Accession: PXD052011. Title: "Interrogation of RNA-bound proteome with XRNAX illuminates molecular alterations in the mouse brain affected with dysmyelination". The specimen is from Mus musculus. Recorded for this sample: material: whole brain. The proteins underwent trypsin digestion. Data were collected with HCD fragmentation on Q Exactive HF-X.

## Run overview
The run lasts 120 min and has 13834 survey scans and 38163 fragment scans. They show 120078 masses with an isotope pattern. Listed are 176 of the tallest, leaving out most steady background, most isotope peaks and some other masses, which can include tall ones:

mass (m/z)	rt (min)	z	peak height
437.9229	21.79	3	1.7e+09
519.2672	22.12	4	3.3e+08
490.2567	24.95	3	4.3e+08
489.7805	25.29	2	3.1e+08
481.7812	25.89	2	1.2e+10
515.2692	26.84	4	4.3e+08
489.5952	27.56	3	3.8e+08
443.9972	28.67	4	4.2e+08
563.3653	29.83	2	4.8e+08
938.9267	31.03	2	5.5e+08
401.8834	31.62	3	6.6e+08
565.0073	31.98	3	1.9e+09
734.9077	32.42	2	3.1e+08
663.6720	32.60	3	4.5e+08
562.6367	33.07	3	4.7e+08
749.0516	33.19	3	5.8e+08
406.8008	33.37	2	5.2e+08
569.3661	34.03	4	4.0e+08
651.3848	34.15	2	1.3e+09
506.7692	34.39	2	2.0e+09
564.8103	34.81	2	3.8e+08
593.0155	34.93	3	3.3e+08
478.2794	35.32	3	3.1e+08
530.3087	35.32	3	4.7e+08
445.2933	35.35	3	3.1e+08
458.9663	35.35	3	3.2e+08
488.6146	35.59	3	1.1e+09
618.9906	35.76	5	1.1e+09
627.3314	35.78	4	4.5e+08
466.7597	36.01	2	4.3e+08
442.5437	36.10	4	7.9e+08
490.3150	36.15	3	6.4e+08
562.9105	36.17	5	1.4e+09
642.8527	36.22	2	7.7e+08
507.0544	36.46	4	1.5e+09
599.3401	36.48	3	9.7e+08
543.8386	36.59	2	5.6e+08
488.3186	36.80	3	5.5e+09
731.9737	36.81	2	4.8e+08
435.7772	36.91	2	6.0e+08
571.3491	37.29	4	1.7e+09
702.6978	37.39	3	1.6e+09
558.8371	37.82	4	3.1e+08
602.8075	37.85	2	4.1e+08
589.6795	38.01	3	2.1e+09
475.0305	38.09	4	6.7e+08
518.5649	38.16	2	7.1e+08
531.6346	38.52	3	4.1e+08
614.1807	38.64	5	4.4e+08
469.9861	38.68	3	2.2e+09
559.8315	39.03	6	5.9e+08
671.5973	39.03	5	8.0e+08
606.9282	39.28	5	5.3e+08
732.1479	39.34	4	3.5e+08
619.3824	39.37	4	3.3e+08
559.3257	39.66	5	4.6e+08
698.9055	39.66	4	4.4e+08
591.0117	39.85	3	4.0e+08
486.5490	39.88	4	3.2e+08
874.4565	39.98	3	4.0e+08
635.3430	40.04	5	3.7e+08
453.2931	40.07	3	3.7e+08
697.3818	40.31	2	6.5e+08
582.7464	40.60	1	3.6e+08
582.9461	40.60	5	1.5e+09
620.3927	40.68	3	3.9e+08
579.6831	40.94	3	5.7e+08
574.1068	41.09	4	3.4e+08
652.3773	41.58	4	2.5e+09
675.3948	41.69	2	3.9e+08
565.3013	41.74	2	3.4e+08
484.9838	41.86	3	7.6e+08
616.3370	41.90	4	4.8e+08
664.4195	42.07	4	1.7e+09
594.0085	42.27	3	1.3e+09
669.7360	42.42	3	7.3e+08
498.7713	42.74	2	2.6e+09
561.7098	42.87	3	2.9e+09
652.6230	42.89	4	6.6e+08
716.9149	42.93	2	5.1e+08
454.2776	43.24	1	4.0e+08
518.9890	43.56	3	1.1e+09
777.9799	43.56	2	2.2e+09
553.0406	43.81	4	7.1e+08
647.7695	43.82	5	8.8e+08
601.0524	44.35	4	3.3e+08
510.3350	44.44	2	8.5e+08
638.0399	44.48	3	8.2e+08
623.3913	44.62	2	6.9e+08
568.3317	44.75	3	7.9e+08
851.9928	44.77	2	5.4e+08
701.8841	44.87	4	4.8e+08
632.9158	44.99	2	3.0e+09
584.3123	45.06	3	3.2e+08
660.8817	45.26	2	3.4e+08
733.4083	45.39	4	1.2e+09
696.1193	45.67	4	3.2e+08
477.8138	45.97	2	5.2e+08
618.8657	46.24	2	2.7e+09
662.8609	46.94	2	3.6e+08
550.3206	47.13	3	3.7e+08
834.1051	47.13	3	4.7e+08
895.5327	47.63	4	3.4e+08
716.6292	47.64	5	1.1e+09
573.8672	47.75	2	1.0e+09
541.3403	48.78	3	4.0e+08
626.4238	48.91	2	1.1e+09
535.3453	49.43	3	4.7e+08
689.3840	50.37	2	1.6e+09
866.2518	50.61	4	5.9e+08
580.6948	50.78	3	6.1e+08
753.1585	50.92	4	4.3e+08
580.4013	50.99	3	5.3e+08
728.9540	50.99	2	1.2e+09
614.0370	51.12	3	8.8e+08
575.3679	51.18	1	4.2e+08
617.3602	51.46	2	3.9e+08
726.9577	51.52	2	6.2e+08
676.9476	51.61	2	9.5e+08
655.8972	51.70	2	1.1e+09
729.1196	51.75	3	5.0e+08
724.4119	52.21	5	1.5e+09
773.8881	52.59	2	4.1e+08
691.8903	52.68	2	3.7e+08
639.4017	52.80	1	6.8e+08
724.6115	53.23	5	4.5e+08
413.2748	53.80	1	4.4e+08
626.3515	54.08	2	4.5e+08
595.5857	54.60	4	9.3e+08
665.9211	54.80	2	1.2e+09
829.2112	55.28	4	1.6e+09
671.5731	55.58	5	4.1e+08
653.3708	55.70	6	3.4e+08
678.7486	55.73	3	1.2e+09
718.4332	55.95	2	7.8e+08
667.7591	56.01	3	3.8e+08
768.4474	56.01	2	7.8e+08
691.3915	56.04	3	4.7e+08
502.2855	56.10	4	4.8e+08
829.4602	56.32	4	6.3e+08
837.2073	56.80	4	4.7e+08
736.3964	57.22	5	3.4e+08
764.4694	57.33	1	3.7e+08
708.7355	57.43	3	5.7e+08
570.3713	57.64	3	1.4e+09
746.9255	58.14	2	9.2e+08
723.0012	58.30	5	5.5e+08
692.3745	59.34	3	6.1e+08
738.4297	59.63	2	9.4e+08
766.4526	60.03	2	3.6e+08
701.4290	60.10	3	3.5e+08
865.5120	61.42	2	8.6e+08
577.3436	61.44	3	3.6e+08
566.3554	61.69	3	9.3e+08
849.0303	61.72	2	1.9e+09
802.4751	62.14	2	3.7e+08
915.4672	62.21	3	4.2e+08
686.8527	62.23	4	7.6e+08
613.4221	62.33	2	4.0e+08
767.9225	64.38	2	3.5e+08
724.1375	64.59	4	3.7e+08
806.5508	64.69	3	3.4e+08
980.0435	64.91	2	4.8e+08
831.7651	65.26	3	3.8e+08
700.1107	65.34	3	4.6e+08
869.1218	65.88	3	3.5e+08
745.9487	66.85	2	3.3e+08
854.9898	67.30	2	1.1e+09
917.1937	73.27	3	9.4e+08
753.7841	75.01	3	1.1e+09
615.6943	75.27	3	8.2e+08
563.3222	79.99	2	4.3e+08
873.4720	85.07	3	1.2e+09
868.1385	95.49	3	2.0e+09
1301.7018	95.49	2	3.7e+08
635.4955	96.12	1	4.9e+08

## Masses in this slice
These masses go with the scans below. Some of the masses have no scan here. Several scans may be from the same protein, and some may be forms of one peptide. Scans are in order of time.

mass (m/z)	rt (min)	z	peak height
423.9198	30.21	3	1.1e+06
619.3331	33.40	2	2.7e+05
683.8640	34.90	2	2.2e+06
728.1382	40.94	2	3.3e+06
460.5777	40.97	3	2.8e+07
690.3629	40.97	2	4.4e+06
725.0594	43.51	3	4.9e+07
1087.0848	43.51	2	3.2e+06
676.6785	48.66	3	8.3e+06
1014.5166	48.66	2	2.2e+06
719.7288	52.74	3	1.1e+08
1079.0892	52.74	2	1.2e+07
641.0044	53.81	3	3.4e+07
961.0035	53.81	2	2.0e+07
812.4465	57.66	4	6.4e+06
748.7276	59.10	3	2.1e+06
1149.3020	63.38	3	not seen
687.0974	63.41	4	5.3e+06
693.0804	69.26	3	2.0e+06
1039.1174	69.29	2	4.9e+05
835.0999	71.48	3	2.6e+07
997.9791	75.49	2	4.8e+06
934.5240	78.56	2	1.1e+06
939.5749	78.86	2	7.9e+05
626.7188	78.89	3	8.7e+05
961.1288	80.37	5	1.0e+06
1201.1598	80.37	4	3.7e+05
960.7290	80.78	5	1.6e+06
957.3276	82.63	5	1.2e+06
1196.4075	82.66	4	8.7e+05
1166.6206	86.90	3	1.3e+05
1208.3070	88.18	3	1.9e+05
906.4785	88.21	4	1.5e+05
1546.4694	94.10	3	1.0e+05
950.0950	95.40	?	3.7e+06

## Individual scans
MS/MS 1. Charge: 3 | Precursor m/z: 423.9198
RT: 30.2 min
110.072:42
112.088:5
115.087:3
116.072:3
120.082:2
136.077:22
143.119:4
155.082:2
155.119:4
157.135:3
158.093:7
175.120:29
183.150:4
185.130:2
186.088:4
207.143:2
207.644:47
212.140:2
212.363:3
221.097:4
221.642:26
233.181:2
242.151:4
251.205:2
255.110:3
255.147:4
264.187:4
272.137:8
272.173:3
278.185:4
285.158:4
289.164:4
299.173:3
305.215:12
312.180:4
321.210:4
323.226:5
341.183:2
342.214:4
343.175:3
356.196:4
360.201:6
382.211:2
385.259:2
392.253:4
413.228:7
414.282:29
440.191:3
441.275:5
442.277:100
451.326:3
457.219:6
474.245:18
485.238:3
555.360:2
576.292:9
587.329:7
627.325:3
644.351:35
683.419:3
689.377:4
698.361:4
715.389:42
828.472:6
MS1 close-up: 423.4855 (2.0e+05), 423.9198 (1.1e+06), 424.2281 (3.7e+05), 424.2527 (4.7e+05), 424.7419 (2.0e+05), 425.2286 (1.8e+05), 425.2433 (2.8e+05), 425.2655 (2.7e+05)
Ranked matches:
1. (+304.21)-HIAGLNANR, 0.99
From: S1 RNA-binding domain-containing protein 1 (Srbd1, Q497V5)
Fragment annotation: b1 (442.28), y7 (715.39), imm(H) (110.07), y6 (644.35), y1 (175.12), a1 (414.28), b1++ (221.64), y4 (474.25), cleaved tag (305.22), y2-NH3 (272.14), y1-NH3 (158.09), y5 (587.33), y4-NH3 (457.22), y3 (360.20), y8 (828.47), imm(R-NH3) (112.09), b4++ (342.21), int NA (186.09), b2++ (278.19), y7-NH3 (698.36), int AGLN (356.20), y2 (289.16), int GLN (285.16), int IAG (242.15), y3-NH3 (343.18), int LNA (299.17), int IA-CO (157.14), b4 (683.42), y6-NH3 (627.33), int IA (185.13), b2 (555.36)

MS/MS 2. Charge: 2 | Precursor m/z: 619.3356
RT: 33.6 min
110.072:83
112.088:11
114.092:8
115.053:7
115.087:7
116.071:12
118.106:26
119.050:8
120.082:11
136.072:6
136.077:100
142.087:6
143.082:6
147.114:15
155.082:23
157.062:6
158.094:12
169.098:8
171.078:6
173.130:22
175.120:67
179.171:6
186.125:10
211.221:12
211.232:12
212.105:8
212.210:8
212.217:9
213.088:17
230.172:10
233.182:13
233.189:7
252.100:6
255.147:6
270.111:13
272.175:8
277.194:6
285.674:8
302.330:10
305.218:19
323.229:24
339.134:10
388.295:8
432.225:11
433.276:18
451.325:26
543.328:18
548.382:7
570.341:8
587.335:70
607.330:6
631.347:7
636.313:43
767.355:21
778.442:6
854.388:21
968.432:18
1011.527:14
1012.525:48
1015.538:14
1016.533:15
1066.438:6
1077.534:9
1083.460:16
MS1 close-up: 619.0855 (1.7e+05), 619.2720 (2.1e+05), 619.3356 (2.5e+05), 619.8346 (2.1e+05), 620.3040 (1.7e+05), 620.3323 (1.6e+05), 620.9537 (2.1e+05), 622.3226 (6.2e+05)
Ranked matches:
1. (+304.21)-GGPDTLAM(+15.99)R, 0.90
From: Guanine nucleotide exchange factor DBS (Mcf2l, Q64096)
Fragment annotation: parent-CH4SO++ (587.34), y1 (175.12), y5-CH4SO (543.33), y1-NH3 (158.09), imm(R-NH3) (112.09), b4 (631.35), y5 (607.33)

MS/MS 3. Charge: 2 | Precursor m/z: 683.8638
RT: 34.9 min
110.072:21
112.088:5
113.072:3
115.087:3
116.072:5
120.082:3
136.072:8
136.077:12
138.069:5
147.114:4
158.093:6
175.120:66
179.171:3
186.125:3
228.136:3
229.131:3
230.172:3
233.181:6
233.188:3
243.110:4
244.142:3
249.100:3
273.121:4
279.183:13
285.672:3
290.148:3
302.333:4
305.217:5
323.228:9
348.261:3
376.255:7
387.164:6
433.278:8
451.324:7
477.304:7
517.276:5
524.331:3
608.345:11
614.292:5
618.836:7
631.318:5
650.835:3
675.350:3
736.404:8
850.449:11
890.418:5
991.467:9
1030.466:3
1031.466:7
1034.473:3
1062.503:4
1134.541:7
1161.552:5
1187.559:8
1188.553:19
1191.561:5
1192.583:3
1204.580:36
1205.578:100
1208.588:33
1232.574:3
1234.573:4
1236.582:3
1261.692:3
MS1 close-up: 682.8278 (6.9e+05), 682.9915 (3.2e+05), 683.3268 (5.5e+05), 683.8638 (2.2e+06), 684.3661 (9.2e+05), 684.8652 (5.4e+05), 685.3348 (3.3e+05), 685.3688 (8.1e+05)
Ranked matches:
1. (+304.21)-ATMQNLNDR, 0.99
From: Keratin, type I cytoskeletal 17 (KRT17, Q04695, Homo sapiens) (or a close relative), a common contaminant
Fragment annotation: y1 (175.12), b5 (850.45), b3 (608.35), y8 (991.47), b4 (736.40), b2 (477.30), b1 (376.26), y1-NH3 (158.09), y3-NH3 (387.16), y5-NH3 (614.29), imm(R-NH3) (112.09), y7 (890.42), y5 (631.32), cleaved tag (305.22), y4 (517.28), y2-NH3 (273.12), parent-NH3++ (675.35), y2 (290.15), a1 (348.26)

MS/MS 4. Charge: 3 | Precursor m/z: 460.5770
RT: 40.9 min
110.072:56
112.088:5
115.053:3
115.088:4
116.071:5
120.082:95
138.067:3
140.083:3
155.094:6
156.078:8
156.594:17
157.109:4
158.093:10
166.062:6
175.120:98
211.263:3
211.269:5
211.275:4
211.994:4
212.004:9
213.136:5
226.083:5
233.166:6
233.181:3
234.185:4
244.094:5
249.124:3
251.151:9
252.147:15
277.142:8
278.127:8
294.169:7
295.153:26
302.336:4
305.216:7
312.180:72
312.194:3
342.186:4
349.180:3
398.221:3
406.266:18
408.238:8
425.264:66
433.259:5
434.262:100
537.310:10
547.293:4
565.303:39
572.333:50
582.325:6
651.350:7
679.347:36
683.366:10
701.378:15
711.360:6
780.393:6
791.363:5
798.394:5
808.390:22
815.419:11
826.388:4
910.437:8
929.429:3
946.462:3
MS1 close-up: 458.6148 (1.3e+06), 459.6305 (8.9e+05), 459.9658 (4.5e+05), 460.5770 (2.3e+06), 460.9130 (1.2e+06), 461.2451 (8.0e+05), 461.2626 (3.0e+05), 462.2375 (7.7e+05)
Ranked matches:
1. (+304.21)-EMNEFIHR, 0.99
From: Arginine/serine-rich protein PNISR (Pnisr, A2AJT4)
Fragment annotation: b1 (434.26), y1 (175.12), imm(F) (120.08), y2 (312.18), y3 (425.26), imm(H) (110.07), y4 (572.33), b2 (565.30), b3 (679.35), y2-NH3 (295.15), b4 (808.39), a1 (406.27), y2++ (156.59), y5 (701.38), y6 (815.42), a2 (537.31), y5-H2O (683.37), y1-NH3 (158.09), int IH (251.15), y3-NH3 (408.24), a3 (651.35), cleaved tag (305.22), y2-H2O (294.17), a4 (780.39), imm(R-NH3) (112.09), y3++ (213.14), y6-NH3 (798.39), b4-NH3 (791.36), int NE-H2O (226.08), int NE (244.09), y1-H2O (157.11), b2-H2O (547.29), y5-H2O++ (342.19), int FIH (398.22), y7 (946.46), y7-NH3 (929.43)

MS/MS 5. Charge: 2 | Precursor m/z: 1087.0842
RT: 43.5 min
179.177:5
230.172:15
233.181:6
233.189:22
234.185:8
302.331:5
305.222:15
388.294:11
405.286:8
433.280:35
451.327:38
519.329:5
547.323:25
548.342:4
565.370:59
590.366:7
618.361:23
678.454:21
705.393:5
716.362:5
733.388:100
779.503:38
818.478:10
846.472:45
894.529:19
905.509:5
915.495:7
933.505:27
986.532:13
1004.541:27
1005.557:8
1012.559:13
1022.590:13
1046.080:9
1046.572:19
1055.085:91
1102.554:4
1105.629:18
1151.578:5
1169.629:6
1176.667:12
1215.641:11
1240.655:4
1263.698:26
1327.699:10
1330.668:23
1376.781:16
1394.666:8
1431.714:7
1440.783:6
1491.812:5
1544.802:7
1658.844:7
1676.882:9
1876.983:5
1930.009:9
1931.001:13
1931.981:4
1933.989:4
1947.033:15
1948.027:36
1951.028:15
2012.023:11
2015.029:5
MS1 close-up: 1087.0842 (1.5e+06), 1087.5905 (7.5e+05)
Ranked matches:
1. (+304.21)-QNADISAM(+15.99)QDTINK(+304.21), 0.99
From: Neurofilament light polypeptide (Nefl, P08551)
Fragment annotation: b4 (733.39), parent-CH4SO++ (1055.09), y2 (565.37), b5 (846.47), y1 (451.33), y4 (779.50), b1 (433.28), b6 (933.51), b7 (1004.54), y9-CH4SO (1263.70), b2 (547.32), b3 (618.36), b10-CH4SO (1330.67), y3 (678.45), y5 (894.53), y7-CH4SO (1105.63), y10-CH4SO (1376.78), b7-H2O (986.53), y6 (1022.59), y8-CH4SO (1176.67), b9-CH4SO (1215.64), y9 (1327.70), a5 (818.48), a1 (405.29), y6-NH3 (1005.56), b10 (1394.67), b13-CH4SO (1658.84), b12-CH4SO (1544.80), b11-CH4SO (1431.71), a3 (590.37), b6-H2O (915.50), y10 (1440.78), y7 (1169.63), y11-CH4SO (1491.81), a2 (519.33), a6 (905.51), a4 (705.39), b4-NH3 (716.36), b8 (1151.58), y2-NH3 (548.34), y8 (1240.66)

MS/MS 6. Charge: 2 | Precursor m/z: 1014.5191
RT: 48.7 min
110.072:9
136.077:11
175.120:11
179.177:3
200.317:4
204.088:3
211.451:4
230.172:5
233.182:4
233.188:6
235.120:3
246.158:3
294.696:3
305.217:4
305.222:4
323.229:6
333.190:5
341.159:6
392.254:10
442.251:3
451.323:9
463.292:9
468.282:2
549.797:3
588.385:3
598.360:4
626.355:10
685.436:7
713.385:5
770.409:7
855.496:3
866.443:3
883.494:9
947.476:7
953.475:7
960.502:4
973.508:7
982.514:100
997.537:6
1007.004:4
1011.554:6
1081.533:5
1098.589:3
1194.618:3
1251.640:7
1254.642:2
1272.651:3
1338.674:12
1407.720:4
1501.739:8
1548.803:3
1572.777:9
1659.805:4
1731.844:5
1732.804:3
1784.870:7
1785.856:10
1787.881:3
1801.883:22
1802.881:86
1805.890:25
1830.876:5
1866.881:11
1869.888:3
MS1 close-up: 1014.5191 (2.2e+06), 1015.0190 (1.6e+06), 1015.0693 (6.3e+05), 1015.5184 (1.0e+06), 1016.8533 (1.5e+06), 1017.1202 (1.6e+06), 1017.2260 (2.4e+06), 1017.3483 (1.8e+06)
Ranked matches:
1. (+304.21)-SAYSGLQSSSYLM(+15.99)SAR, 0.99
From: Neurofilament light polypeptide (Nefl, P08551)
Fragment annotation: parent-CH4SO++ (982.51), y13-CH4SO (1338.67), y1 (175.12), imm(Y) (136.08), b3 (626.36), b1 (392.25), b2 (463.29), y15-CH4SO (1572.78), b6 (883.49), y14-CH4SO (1501.74), y12-CH4SO (1251.64), y9-CH4SO (953.48), b5 (770.41), b7 (1011.55), b4 (713.39), y10-CH4SO (1081.53), y3 (333.19), cleaved tag (305.22), a3 (598.36), y2 (246.16), b8 (1098.59), a6 (855.50), y11-CH4SO (1194.62), b12 (1548.80), b10 (1272.65), y8-CH4SO (866.44), b10-H2O (1254.64)

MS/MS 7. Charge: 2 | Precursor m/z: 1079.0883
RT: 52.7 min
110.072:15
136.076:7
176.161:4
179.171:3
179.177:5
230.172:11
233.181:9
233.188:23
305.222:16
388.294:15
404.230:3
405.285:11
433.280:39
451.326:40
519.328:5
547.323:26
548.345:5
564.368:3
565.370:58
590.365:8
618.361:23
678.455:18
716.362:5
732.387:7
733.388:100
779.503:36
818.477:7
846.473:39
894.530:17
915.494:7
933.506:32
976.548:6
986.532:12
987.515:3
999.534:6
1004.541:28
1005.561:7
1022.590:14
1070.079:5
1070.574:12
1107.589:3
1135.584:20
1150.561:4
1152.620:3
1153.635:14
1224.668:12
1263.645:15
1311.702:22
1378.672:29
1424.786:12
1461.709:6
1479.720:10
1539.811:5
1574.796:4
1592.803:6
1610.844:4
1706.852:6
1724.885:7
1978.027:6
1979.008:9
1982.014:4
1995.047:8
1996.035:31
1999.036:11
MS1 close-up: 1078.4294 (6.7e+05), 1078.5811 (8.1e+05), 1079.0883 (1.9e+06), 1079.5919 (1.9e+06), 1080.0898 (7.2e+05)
Relative to scan 5, the neutral mass is about 15.99 Da lighter. The peaks in common include scan 5's b6, b7, y1, y2, y3, y4, y5 and y6. Moved by the same mass: that scan's b8 to 1135.58, b10 to 1378.67, y7 to 1153.64, y8 to 1224.67, y9 to 1311.70.
Ranked matches:
1. (+304.21)-QNADISAMQDTINK(+304.21), 0.99
From: Neurofilament light polypeptide (Nefl, P08551)
Fragment annotation: b4 (733.39), y2 (565.37), y1 (451.33), b1 (433.28), b5 (846.47), y4 (779.50), b6 (933.51), b10 (1378.67), b7 (1004.54), b2 (547.32), b3 (618.36), y9 (1311.70), b8 (1135.58), y3 (678.46), y5 (894.53), b9 (1263.65), y7 (1153.64), y6 (1022.59), b7-H2O (986.53), y8 (1224.67), y10 (1424.79), parent-NH3++ (1070.57), a1 (405.29), b11 (1479.72), a3 (590.37), y6-NH3 (1005.56), a5 (818.48), y13 (1724.89), b6-H2O (915.49), b13 (1706.85), b12 (1592.80), b11-H2O (1461.71), a7 (976.55), b4-NH3 (716.36), a2 (519.33), y11 (1539.81), y2-NH3 (548.35), parent-H2O++ (1070.08), y12 (1610.84), b12-H2O (1574.80), a8 (1107.59), b7-NH3 (987.52)

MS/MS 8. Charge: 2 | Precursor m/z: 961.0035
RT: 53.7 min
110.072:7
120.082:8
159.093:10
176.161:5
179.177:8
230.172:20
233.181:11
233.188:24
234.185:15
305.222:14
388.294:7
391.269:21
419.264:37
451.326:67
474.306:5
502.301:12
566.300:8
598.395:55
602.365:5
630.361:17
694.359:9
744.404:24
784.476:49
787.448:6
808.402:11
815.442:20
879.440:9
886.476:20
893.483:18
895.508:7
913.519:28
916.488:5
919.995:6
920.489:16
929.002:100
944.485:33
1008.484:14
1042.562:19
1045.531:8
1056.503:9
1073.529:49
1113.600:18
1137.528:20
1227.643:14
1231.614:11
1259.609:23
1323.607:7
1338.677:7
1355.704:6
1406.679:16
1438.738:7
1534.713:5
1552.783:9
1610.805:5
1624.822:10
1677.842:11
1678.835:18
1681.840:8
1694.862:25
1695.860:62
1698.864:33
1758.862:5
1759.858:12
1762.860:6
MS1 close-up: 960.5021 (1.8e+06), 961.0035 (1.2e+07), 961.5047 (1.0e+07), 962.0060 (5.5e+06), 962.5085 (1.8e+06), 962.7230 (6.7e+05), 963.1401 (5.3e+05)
Ranked matches:
1. (+304.21)-NM(+15.99)QNAEEWFK(+304.21), 0.99
From: Neurofilament light polypeptide (Nefl, P08551)
Fragment annotation: parent-CH4SO++ (929.00), y1 (451.33), y2 (598.40), b7-CH4SO (1073.53), y3 (784.48), b1 (419.26), b6-CH4SO (944.49), y4 (913.52), b4-CH4SO (744.40), b8-CH4SO (1259.61), a1 (391.27), b5-CH4SO (815.44), b7 (1137.53), y5 (1042.56), y6 (1113.60), b3-CH4SO (630.36), b9-CH4SO (1406.68), y7 (1227.64), b6 (1008.48), b2-CH4SO (502.30), b4 (808.40), imm(W) (159.09), b5 (879.44), b3 (694.36), imm(F) (120.08), b2 (566.30), y9-CH4SO (1438.74), y8-NH3 (1338.68), y4-H2O (895.51), b8 (1323.61), y8 (1355.70)

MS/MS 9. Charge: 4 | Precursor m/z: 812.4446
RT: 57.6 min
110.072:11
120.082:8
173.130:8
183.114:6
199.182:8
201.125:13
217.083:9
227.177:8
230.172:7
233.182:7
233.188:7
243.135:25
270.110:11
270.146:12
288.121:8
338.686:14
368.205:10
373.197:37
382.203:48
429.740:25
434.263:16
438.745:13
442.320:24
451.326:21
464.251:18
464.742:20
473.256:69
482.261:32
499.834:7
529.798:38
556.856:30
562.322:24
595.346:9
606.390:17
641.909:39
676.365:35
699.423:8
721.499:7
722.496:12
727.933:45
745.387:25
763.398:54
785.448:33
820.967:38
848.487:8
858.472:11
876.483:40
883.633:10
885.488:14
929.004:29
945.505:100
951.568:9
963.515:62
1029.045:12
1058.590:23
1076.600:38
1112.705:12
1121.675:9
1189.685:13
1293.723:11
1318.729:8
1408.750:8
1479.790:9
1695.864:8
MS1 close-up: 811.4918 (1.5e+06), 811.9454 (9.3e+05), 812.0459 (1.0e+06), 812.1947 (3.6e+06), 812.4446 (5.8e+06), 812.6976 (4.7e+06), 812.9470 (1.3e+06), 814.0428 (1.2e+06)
Ranked matches:
1. (+304.21)-EQNSLSLLEASEADGDAVNDK(+304.21)K(+304.21) picked at isotope +1, 0.99
From: a variant or close relative of Arginine/serine-rich protein PNISR (Pnisr, A2AJT4)
Fragment annotation: b6-H2O (945.51), b6 (963.52), b4 (763.40), y8++ (727.93), b5 (876.48), y6++ (641.91), b7 (1076.60), y10++ (820.97), b3 (676.37), y9++ (785.45), y4++ (556.86), y12++ (929.00), b4-H2O (745.39), int LE (243.14), b2 (562.32), y2++ (442.32), b7-H2O (1058.59), y1 (451.33), y5++ (606.39), b1 (434.26), y11++ (885.49), b8 (1189.69), int SL (201.13), y4 (1112.71), y14++ (1029.05), int EAS-H2O (270.11), b5-H2O (858.47), y2 (883.63), int SE (217.08), b9 (1318.73), int LL (227.18), int SL-CO (173.13), a5 (848.49), int EAS (288.12), y7++ (699.42), int LL-CO (199.18), y3++ (499.83), int SL-H2O (183.11)

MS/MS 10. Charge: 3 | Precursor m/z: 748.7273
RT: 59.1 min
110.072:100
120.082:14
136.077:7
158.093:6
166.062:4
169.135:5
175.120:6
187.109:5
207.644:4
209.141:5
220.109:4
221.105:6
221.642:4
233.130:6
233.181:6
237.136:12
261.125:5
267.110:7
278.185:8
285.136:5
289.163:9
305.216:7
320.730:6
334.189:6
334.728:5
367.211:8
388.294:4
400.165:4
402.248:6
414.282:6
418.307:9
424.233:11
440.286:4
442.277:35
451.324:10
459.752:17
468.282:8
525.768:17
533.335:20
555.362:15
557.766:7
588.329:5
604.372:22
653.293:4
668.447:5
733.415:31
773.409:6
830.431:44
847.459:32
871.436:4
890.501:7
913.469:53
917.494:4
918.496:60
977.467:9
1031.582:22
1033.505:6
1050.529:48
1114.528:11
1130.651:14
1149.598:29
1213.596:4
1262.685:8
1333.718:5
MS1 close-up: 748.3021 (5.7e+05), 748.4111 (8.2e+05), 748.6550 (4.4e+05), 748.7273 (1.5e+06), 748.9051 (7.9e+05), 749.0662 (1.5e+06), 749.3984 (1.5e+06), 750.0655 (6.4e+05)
Ranked matches:
1. (+304.21)-LDAENAIVHM(+15.99)GGQWLGGR, 0.99
From: Nucleolysin TIAR (Tial1, P70318)
Fragment annotation: imm(H) (110.07), b6 (918.50), y9-CH4SO (913.47), y10-CH4SO (1050.53), y8 (830.43), b5 (847.46), b4 (733.42), y11-CH4SO (1149.60), b7 (1031.58), b3 (604.37), b2 (533.34), y10-CH4SO++ (525.77), b8 (1130.65), int VH (237.14), y10 (1114.53), y3 (289.16), y9 (977.47), y12-CH4SO (1262.69), a6 (890.50), y10++ (557.77), cleaved tag (305.22), y1 (175.12), y7 (773.41), y4 (402.25), y1-NH3 (158.09), y5 (588.33), int VH-CO (209.14), y13-CH4SO (1333.72), y11 (1213.60)

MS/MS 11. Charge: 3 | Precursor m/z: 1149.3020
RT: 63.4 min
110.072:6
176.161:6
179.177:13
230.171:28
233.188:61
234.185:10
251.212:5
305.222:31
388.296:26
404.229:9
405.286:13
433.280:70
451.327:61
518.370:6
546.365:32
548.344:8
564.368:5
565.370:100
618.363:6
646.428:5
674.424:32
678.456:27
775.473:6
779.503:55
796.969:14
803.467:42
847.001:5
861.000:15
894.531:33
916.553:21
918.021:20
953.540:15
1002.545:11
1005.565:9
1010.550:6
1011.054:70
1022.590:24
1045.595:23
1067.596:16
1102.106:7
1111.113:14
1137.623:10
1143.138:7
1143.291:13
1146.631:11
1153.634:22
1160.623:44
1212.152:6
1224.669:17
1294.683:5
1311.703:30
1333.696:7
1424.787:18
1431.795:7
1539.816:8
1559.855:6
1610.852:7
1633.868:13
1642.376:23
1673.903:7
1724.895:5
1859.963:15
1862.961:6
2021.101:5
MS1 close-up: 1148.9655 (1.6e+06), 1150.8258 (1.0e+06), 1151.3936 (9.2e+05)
Ranked matches:
1. (+304.21)-QLQELEDK(+304.21)QNADISAMQDTINK(+304.21) picked at isotope +1, 0.99
From: Neurofilament light polypeptide (Nefl, P08551)
Fragment annotation: y2 (565.37), b12++ (1011.05), b1 (433.28), y1 (451.33), y4 (779.50), b7 (1160.62), b4 (803.47), y5 (894.53), b2 (546.37), b3 (674.42), y9 (1311.70), y3 (678.46), y6 (1022.59), b6 (1045.60), y7 (1153.63), b5 (916.55), b10++ (918.02), y10 (1424.79), y8 (1224.67), b13++ (1067.60), b11++ (953.54), b9++ (861.00), b8++ (796.97), b14++ (1111.11), a1 (405.29), parent-NH3+++ (1143.29), b12-NH3++ (1002.55), b15++ (1146.63), b15-H2O++ (1137.62), y6-NH3 (1005.57), y2-NH3 (548.34), y11 (1539.82), b14-H2O++ (1102.11), y15++ (1143.14), b18++ (1333.70), y12 (1610.85), a2 (518.37), a4 (775.47), b16++ (1212.15), y13 (1724.90), a3 (646.43), y9-NH3 (1294.68), b12 (2021.10)

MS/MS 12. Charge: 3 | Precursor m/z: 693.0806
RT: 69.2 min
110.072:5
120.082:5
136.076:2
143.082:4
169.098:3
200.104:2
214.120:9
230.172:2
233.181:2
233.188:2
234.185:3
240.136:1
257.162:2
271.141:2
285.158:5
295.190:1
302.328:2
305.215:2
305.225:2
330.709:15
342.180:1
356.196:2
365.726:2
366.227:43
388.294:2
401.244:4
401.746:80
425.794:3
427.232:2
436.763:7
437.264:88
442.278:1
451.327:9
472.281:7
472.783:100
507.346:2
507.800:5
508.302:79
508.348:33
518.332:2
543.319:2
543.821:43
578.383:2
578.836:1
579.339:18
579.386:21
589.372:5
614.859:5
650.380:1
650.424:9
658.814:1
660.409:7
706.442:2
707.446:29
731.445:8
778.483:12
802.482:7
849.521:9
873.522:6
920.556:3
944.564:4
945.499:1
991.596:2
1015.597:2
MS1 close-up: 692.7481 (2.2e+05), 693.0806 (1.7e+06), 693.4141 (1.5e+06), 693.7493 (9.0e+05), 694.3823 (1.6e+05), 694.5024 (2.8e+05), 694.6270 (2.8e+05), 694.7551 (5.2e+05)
Ranked matches:
1. (+304.21)-AAAAAAAAAAAAAAAGAAGK(+304.21), 0.99
From: Solute carrier family 12 member 2 (Slc12a2, P55012)
Fragment annotation: y2 (508.35), y5 (707.45), y3 (579.39), y6 (778.48), y4 (650.42), y1 (451.33), int AAA (214.12), y7 (849.52), b6 (731.45), b7 (802.48), b5 (660.41), b8 (873.52), int AAAA (285.16), b4 (589.37), b9 (944.56), y8 (920.56), y9 (991.60), b3 (518.33), b10 (1015.60), int AAG (200.10), int AAAG (271.14)

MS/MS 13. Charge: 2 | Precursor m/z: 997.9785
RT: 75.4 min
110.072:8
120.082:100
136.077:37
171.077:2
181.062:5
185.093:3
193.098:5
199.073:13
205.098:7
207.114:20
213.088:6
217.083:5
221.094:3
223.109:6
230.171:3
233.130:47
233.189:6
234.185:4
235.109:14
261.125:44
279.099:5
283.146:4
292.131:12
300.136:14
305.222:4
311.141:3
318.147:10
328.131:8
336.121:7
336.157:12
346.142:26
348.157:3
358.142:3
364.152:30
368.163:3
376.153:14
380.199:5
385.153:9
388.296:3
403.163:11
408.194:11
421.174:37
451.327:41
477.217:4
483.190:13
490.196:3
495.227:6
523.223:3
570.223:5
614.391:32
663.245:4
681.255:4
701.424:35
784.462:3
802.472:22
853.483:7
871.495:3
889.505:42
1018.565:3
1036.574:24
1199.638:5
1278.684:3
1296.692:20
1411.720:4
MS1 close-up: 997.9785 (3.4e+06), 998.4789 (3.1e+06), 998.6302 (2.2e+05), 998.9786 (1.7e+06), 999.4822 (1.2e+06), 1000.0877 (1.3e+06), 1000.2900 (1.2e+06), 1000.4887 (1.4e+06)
Ranked matches:
1. (+42.01)-SSFGYDPYFSTSYK(+304.21), 0.99
From: Neurofilament light polypeptide (Nefl, P08551)
Fragment annotation: imm(F) (120.08), int PY-CO (233.13), int PY (261.13), y5 (889.51), y1 (451.33), imm(Y) (136.08), b4 (421.17), y3 (701.42), y2 (614.39), b3 (364.15), b3-H2O (346.14), y6 (1036.57), y4 (802.47), y8 (1296.69), int SF-CO (207.11), int SF (235.11), int YDP (376.15), b2-H2O (199.07), int FGYD (483.19), int SFG (292.13), a3 (336.16), b4-H2O (403.16), int PYF (408.19), int FG (205.10), int GYD (336.12), int DP (213.09), int PYFS (495.23), b2 (217.08), int GY-CO (193.10), y7 (1199.64), int YD (279.10), y9 (1411.72), int YF-CO (283.15), b6-H2O (681.26), int GY (221.09), int DP-CO (185.09), int FGY (368.16), int YF (311.14), y5-H2O (871.50), int DPYF (523.22), y6-H2O (1018.57), y8-H2O (1278.68), y4-H2O (784.46)

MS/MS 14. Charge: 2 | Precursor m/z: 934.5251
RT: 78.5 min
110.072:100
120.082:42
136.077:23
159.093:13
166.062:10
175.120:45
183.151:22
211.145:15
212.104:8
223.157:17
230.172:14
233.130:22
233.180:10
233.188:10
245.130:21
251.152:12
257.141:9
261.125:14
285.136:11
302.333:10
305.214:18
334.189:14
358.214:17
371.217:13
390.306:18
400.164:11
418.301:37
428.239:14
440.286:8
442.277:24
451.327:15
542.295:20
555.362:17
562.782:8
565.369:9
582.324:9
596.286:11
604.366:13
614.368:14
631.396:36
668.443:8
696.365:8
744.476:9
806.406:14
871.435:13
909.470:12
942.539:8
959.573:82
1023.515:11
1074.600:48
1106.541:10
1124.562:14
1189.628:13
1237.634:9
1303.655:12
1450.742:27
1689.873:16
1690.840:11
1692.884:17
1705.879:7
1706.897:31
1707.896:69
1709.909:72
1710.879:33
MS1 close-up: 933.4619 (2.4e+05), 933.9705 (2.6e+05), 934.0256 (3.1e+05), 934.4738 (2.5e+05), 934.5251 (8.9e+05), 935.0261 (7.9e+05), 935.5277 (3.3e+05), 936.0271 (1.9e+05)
Ranked matches:
1. (+304.21)-LFNDDNTIPFIVR, 0.99
From: S1 RNA-binding domain-containing protein 1 (Srbd1, Q497V5)
Fragment annotation: y8 (959.57), y9 (1074.60), y1 (175.12), imm(F) (120.08), b1 (418.30), y5 (631.40), y12 (1450.74), cleaved tag (305.21), a1 (390.31), int IPF (358.21), b7 (1124.56), y5-NH3 (614.37), y10 (1189.63), b5 (909.47), b6 (1023.52), b7-H2O (1106.54), y6 (744.48), b2 (565.37), y8-NH3 (942.54)

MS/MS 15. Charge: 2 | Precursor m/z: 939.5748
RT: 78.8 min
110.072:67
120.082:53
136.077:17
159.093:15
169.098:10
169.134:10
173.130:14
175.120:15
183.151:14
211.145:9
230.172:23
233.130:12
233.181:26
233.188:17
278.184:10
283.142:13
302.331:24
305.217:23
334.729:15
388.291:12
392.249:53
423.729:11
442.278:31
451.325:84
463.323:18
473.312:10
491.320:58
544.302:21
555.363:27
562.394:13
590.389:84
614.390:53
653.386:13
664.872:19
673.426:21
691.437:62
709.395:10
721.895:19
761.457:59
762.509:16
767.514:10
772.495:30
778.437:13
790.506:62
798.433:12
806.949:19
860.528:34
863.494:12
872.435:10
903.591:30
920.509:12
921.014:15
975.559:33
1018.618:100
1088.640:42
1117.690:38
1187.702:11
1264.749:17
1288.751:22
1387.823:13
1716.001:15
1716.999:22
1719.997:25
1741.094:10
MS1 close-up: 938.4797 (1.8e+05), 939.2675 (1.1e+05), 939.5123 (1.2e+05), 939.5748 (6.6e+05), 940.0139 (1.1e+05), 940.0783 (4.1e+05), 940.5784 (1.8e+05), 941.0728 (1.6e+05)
Ranked matches:
1. (+304.21)-SVVTVIDVFYK(+304.21), 0.99
From: Filaggrin-2 (FLG2, Q5D862, Homo sapiens), a common contaminant
Fragment annotation: b7 (1018.62), b3 (590.39), y1 (451.33), b4 (691.44), b5 (790.51), y3 (761.46), b2 (491.32), imm(F) (120.08), y2 (614.39), b1 (392.25), y6 (1088.64), b8 (1117.69), y4 (860.53), y5 (975.56), b5-H2O (772.50), b6 (903.59), cleaved tag (305.22), y8 (1288.75), b4-H2O (673.43), a2 (463.32), b9 (1264.75), imm(Y) (136.08), a5 (762.51), a3 (562.39), y9 (1387.82), y7 (1187.70), b2-H2O (473.31)

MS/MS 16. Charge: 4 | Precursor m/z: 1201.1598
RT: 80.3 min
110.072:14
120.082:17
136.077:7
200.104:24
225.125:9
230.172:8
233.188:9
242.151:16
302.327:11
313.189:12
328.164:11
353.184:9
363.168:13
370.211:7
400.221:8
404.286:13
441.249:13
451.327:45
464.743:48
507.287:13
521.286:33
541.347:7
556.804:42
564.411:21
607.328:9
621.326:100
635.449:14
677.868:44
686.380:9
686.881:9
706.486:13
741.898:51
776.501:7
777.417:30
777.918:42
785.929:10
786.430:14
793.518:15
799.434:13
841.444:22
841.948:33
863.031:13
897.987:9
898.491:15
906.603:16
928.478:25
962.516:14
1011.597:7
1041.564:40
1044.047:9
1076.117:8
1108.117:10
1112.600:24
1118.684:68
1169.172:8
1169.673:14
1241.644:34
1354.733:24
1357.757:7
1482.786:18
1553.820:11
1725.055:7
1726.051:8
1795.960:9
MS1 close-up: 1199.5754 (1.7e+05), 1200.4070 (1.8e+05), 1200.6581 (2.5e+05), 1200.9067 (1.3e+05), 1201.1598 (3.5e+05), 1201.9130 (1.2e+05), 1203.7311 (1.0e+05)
Ranked matches:
1. (+304.21)-VHEEEIAELQAQ(+0.98)IQYAQISVEM(+15.99)DVSSK(+304.21)PDLSAALK(+304.21) picked at isotope +2, 0.40
2. (+304.21)-VHEEEIAELQAQIQ(+0.98)YAQISVEM(+15.99)DVSSK(+304.21)PDLSAALK(+304.21) picked at isotope +2, 0.40
3. (+304.21)-VHEEEIAELQAQIQYAQISVEM(+15.99)DVSSK(+304.21)PDLSAALK(+304.21) picked at isotope +3, 0.10
From: Neurofilament light polypeptide (Nefl, P08551)
Fragment annotation (first sequence): b8++ (621.33), y8 (1118.68), b10++ (741.90), b5++ (464.74), y1 (451.33), b9++ (677.87), b7++ (556.80), b11++ 13C (777.92), b6 (1041.56), b8 (1241.64), b12++ (841.95), b6++ (521.29), b11++ (777.42), b5 (928.48), b9 (1354.73), int QA (200.10), b7 (1112.60), y2 (564.41), b10 (1482.79), y6 (906.60), int LQ (242.15), b13++ (898.49), y5 (793.52), y3 (635.45), b14++ (962.52), imm(H) (110.07), y4 (706.49), b1 (404.29), b4 (799.43), int QYA (363.17), y11++ (863.03), int LQA (313.19), b11 (1553.82), y15++ (1108.12), b15++ (1044.05), b13 (1795.96), y11 13C (1726.05), y15-CH4SO++ (1076.12), b4++ (400.22), imm(Y) (136.08), b2 (541.35), y11 (1725.06)

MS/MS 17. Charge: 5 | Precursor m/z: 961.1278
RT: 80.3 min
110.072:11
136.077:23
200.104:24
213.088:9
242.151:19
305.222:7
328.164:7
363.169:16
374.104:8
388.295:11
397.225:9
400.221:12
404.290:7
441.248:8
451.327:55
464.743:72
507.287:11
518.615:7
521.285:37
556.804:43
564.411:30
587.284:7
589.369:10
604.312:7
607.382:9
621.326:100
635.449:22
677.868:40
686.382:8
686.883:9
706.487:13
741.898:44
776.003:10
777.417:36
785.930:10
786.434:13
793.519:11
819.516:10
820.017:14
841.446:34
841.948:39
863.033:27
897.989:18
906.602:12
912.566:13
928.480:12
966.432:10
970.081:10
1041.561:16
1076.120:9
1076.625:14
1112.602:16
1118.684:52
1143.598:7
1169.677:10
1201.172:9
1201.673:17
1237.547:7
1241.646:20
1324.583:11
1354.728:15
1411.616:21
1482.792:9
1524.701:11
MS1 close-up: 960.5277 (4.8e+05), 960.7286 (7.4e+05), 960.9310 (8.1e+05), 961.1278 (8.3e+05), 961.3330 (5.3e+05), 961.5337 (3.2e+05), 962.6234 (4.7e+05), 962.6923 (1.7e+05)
Ranked matches:
1. (+304.21)-VHEEEIAELQAQIQYAQISVEM(+15.99)DVSSK(+304.21)PDLSAALK(+304.21) picked at isotope +3, 0.45
2. (+304.21)-VHEEEIAELQAQIQYAQ(+0.98)ISVEM(+15.99)DVSSK(+304.21)PDLSAALK(+304.21) picked at isotope +2, 0.25
3. (+304.21)-VHEEEIAELQAQIQ(+0.98)YAQISVEM(+15.99)DVSSK(+304.21)PDLSAALK(+304.21) picked at isotope +2, 0.20
From: Neurofilament light polypeptide (Nefl, P08551)
Fragment annotation (first sequence): b8++ (621.33), b5++ (464.74), y1 (451.33), y8 (1118.68), b10++ (741.90), b7++ (556.80), b9++ (677.87), b12++ 13C (841.95), b6++ (521.29), b11++ (777.42), b12++ (841.45), y2 (564.41), y11++ (863.03), int QA (200.10), imm(Y) (136.08), y3 (635.45), b8 (1241.65), int LQ (242.15), b13++ (897.99), y17++ 13C (1201.67), int QYA (363.17), b7 (1112.60), b6 (1041.56), b9 (1354.73), y10++ 13C (820.02), y12++ (912.57), y4 (706.49), b5 (928.48), b4++ (400.22), y6 (906.60), imm(H) (110.07), y5 (793.52), y10++ (819.52), int SSK(+304.21)-H2O (589.37), y13++ (970.08), y9++ (776.00), b10 (1482.79), int SSK(+304.21) (607.38), y17++ (1201.17), int PD (213.09), int LQAQ (441.25), int QAQ (328.16), b1 (404.29)

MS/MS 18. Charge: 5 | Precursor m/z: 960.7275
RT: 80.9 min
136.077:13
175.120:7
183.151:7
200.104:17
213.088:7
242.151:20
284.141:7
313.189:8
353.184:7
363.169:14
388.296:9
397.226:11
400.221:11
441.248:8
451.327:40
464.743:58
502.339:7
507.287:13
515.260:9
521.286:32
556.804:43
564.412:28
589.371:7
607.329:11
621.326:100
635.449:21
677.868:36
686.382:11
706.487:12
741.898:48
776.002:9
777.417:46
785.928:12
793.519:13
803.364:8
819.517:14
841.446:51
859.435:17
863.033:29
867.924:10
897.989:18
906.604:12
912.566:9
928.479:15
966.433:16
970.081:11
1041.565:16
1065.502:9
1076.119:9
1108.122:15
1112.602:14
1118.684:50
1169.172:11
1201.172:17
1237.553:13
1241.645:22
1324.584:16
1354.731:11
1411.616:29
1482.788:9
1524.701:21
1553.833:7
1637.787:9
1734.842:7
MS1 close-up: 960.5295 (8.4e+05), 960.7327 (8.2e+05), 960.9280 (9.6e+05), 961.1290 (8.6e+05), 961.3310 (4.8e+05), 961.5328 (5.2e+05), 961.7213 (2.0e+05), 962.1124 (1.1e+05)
Ranked matches:
1. (+304.21)-VHEEEIAELQAQIQYAQISVEM(+15.99)DVSSK(+304.21)PDLSAALK(+304.21) picked at isotope +1, 0.85
2. (+304.21)-VHEEEIAELQAQIQYAQ(+0.98)ISVEM(+15.99)DVSSK(+304.21)PDLSAALK(+304.21), 0.05
3. (+304.21)-VHEEEIAELQAQIQ(+0.98)YAQISVEM(+15.99)DVSSK(+304.21)PDLSAALK(+304.21), 0.05
From: Neurofilament light polypeptide (Nefl, P08551)
Fragment annotation (first sequence): b8++ (621.33), b5++ (464.74), b12++ (841.45), y8 (1118.68), b10++ (741.90), b11++ (777.42), b7++ (556.80), y1 (451.33), b9++ (677.87), b6++ (521.29), y11++ (863.03), y2 (564.41), b8 (1241.65), y3 (635.45), int LQ (242.15), b13++ (897.99), y17++ (1201.17), int QA (200.10), b6 (1041.57), b5 (928.48), y15++ (1108.12), y10++ (819.52), int QYA (363.17), b7 (1112.60), imm(Y) (136.08), y5 (793.52), y6 (906.60), y4 (706.49), b4++ (400.22), b9 (1354.73), y17-CH4SO++ (1169.17), y13++ (970.08), y12++ (912.57), y15-CH4SO++ (1076.12), y9++ (776.00), b10 (1482.79), int LQAQ (441.25), int LQA (313.19), b11 (1553.83), int PD (213.09)

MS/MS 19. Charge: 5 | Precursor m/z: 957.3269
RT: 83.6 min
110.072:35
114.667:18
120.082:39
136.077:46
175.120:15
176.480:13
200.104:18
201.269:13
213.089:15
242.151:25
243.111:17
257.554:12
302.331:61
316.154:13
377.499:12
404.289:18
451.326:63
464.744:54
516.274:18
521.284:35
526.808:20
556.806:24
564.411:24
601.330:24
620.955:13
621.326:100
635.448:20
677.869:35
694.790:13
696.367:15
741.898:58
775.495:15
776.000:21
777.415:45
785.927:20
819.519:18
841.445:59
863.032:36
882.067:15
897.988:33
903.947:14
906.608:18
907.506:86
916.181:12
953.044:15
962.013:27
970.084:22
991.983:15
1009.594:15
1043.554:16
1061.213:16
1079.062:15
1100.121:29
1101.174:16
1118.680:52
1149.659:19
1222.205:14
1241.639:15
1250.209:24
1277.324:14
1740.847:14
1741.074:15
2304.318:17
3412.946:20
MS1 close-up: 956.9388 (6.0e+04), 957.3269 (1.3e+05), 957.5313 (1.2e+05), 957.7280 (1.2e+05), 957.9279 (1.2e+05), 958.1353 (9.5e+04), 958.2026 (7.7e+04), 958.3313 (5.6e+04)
Ranked matches:
1. (+304.21)-VHEEEIAELQAQIQYAQISVEMDVSSK(+304.21)PDLSAALK(+304.21), 0.99
From: Neurofilament light polypeptide (Nefl, P08551)
Fragment annotation: b8++ (621.33), y1 (451.33), b12++ (841.45), b10++ (741.90), b5++ (464.74), y8 (1118.68), imm(Y) (136.08), b11++ (777.42), y11++ (863.03), b9++ (677.87), b6++ (521.28), imm(H) (110.07), b13++ (897.99), y15++ (1100.12), b14++ (962.01), int LQ (242.15), b7++ (556.81), y2 (564.41), y13++ (970.08), y9++ (776.00), y3 (635.45), y16++ (1149.66), int QA (200.10), y10++ (819.52), b1 (404.29), y6 (906.61), b15++ (1043.55), b8 (1241.64), b16++ (1079.06), int PD (213.09), y5-H2O (775.50), int SVE (316.15)

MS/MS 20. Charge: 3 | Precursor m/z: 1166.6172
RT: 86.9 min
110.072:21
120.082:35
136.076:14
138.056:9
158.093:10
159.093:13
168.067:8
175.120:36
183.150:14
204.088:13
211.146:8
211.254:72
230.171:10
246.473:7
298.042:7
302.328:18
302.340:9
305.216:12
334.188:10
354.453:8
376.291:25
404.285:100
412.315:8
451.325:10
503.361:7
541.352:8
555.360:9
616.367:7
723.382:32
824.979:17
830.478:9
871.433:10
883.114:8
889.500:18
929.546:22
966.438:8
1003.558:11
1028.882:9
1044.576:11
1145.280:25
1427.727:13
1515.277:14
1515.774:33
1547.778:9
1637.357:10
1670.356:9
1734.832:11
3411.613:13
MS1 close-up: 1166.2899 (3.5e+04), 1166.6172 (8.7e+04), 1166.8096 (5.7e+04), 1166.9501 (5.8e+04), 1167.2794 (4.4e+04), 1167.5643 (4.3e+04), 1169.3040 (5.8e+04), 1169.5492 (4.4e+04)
Ranked matches:
1. (+304.21)-VPDGVSDIK(+304.21)EEVEM(+15.99)N(+0.98)WDVVQVLSER, 0.55
2. (+304.21)-VPDGVSDIK(+304.21)EEVEM(+15.99)NWDVVQVLSER picked at isotope +1, 0.35
From: S1 RNA-binding domain-containing protein 1 (Srbd1, Q497V5)
Fragment annotation (first sequence): b1 (404.29), y1 (175.12), y24-CH4SO++ (1515.77), parent-CH4SO+++ (1145.28), a1 (376.29), y8 (929.55), b11++ (889.50), b10++ (824.98), imm(W) (159.09), cleaved tag (305.22), y9 (1044.58), b13++ (1003.56), y1-NH3 (158.09), y7 (830.48), y24++ (1547.78), b3 (616.37)

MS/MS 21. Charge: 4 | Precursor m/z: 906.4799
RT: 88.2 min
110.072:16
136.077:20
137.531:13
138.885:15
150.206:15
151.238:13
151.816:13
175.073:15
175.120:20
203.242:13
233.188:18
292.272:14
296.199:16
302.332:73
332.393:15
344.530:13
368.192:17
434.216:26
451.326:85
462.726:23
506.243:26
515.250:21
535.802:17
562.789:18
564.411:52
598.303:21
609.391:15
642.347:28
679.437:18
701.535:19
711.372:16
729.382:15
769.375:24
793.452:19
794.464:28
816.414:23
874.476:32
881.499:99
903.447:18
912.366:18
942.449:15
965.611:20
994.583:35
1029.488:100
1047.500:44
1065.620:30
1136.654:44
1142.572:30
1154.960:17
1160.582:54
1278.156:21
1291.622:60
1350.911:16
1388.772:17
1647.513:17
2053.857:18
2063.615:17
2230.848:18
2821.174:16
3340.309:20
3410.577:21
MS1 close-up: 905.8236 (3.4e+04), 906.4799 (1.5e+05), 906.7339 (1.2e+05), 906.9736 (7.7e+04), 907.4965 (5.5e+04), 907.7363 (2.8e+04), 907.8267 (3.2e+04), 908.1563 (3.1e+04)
Ranked matches:
1. (+304.21)-SYSSSSGSLMPSLENLDLSQVAAISN(+0.98)DLK(+304.21), 0.99
From: Neurofilament light polypeptide (Nefl, P08551)
Fragment annotation: b8-H2O (1029.49), y5 (881.50), y1 (451.33), b10 (1291.62), b9 (1160.58), y2 (564.41), b8 (1047.50), y8 (1136.65), y6 (994.58), b9-H2O (1142.57), y7 (1065.62), y4 (794.46), b3 (642.35), b5 (816.41), imm(Y) (136.08), y3 (679.44), b6 (903.45), b4-H2O (711.37), b4 (729.38), b7-H2O (942.45), int SS (175.07)

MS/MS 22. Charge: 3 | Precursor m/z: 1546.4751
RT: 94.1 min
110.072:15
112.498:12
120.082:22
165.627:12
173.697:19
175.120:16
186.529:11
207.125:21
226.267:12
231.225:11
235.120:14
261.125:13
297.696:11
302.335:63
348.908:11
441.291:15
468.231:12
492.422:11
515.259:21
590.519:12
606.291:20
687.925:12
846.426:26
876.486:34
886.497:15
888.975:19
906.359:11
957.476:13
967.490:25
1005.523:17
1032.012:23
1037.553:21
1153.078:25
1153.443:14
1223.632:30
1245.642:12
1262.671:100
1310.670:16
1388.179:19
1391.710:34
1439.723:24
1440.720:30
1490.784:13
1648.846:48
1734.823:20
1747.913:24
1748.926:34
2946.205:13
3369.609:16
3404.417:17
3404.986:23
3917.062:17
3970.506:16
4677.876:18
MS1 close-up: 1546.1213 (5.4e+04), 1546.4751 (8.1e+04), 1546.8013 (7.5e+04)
Ranked matches:
1. (+304.21)-TLNQDEFASFPHLEELELNENIVSAVEPGAFNNLFNLR picked at isotope +2, 0.85
From: Leucine-rich repeat and immunoglobulin-like domain-containing nogo receptor-interacting protein 1 (Lingo1, Q9D1T0)
Fragment annotation: y11 (1262.67), y15 (1648.85), y12 (1391.71), y16 13C (1748.93), b5 (876.49), b8 (1223.63), b10-NH3 (1440.72), b12++ (846.43), b14++ (967.49), b17++ (1153.08), b10-H2O (1439.72), y16 (1747.91), b15++ (1032.01), imm(F) (120.08), y8 (1037.55), int PH-CO (207.13), int PHLEE (606.29), b21++ (1388.18), b6 (1005.52), y1 (175.12), b9 (1310.67), imm(H) (110.07), int PH (235.12), y13 (1490.78), y11-NH3 (1245.64)

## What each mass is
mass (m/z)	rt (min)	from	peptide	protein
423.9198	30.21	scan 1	(+304.21)-HIAGLNANR	Srbd1
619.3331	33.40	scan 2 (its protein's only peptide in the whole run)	(+304.21)-GGPDTLAM(+15.99)R	Mcf2l (rests on one peptide)
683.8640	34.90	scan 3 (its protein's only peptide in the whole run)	(+304.21)-ATMQNLNDR	KRT17 of Homo sapiens (or a close relative), a contaminant (rests on one peptide)
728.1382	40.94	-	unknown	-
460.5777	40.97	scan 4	(+304.21)-EMNEFIHR	Pnisr
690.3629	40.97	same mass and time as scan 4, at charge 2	(+304.21)-EMNEFIHR	Pnisr
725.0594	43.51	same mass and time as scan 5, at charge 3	(+304.21)-QNADISAM(+15.99)QDTINK(+304.21)	Nefl
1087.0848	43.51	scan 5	(+304.21)-QNADISAM(+15.99)QDTINK(+304.21)	Nefl
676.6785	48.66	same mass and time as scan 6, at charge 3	(+304.21)-SAYSGLQSSSYLM(+15.99)SAR	Nefl
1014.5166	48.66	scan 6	(+304.21)-SAYSGLQSSSYLM(+15.99)SAR	Nefl
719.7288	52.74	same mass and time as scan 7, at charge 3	(+304.21)-QNADISAMQDTINK(+304.21)	Nefl
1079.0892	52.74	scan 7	(+304.21)-QNADISAMQDTINK(+304.21)	Nefl
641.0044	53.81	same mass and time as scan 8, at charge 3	(+304.21)-NM(+15.99)QNAEEWFK(+304.21)	Nefl
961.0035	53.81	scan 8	(+304.21)-NM(+15.99)QNAEEWFK(+304.21)	Nefl
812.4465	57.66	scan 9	(+304.21)-EQNSLSLLEASEADGDAVNDK(+304.21)K(+304.21) picked at isotope +1	a variant or close relative of Pnisr
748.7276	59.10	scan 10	(+304.21)-LDAENAIVHM(+15.99)GGQWLGGR	Tial1
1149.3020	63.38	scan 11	(+304.21)-QLQELEDK(+304.21)QNADISAMQDTINK(+304.21) picked at isotope +1	Nefl
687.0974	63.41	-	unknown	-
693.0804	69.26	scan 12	(+304.21)-AAAAAAAAAAAAAAAGAAGK(+304.21)	Slc12a2
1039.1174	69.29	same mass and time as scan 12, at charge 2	(+304.21)-AAAAAAAAAAAAAAAGAAGK(+304.21)	Slc12a2
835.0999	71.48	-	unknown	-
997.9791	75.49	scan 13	(+42.01)-SSFGYDPYFSTSYK(+304.21)	Nefl
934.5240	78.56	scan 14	(+304.21)-LFNDDNTIPFIVR	Srbd1
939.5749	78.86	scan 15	(+304.21)-SVVTVIDVFYK(+304.21)	FLG2 of Homo sapiens, a contaminant
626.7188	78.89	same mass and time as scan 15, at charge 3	(+304.21)-SVVTVIDVFYK(+304.21)	FLG2 of Homo sapiens, a contaminant
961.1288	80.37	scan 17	(+304.21)-VHEEEIAELQAQIQYAQISVEM(+15.99)DVSSK(+304.21)PDLSAALK(+304.21) picked at isotope +3 (uncertain)	Nefl
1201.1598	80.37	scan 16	(+304.21)-VHEEEIAELQAQ(+0.98)IQYAQISVEM(+15.99)DVSSK(+304.21)PDLSAALK(+304.21) picked at isotope +2 (uncertain)	Nefl
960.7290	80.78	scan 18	(+304.21)-VHEEEIAELQAQIQYAQISVEM(+15.99)DVSSK(+304.21)PDLSAALK(+304.21) picked at isotope +1	Nefl
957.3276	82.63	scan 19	(+304.21)-VHEEEIAELQAQIQYAQISVEMDVSSK(+304.21)PDLSAALK(+304.21)	Nefl
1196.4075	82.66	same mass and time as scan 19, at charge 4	(+304.21)-VHEEEIAELQAQIQYAQISVEMDVSSK(+304.21)PDLSAALK(+304.21)	Nefl
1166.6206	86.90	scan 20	(+304.21)-VPDGVSDIK(+304.21)EEVEM(+15.99)N(+0.98)WDVVQVLSER (uncertain)	Srbd1
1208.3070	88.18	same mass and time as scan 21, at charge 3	(+304.21)-SYSSSSGSLMPSLENLDLSQVAAISN(+0.98)DLK(+304.21)	Nefl
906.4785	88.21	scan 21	(+304.21)-SYSSSSGSLMPSLENLDLSQVAAISN(+0.98)DLK(+304.21)	Nefl
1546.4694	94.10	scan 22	(+304.21)-TLNQDEFASFPHLEELELNENIVSAVEPGAFNNLFNLR picked at isotope +2	Lingo1
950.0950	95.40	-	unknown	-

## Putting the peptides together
- Scans 1, 14 and 20: 3 peptides of S1 RNA-binding domain-containing protein 1 (Srbd1, Q497V5). These scans cover residues 192-216, 230-242 and 715-723 of its 982 residues.
- Scans 4 and 9: 2 peptides of Arginine/serine-rich protein PNISR (Pnisr, A2AJT4) or of its close relatives.
- Scans 5, 6, 7, 8, 11, 13, 16, 17, 18, 19 and 21: 7 peptides of Neurofilament light polypeptide (Nefl, P08551). These scans cover residues 2-15, 56-84, 226-260, 273-282, 333-354 and 423-438 of its 543 residues.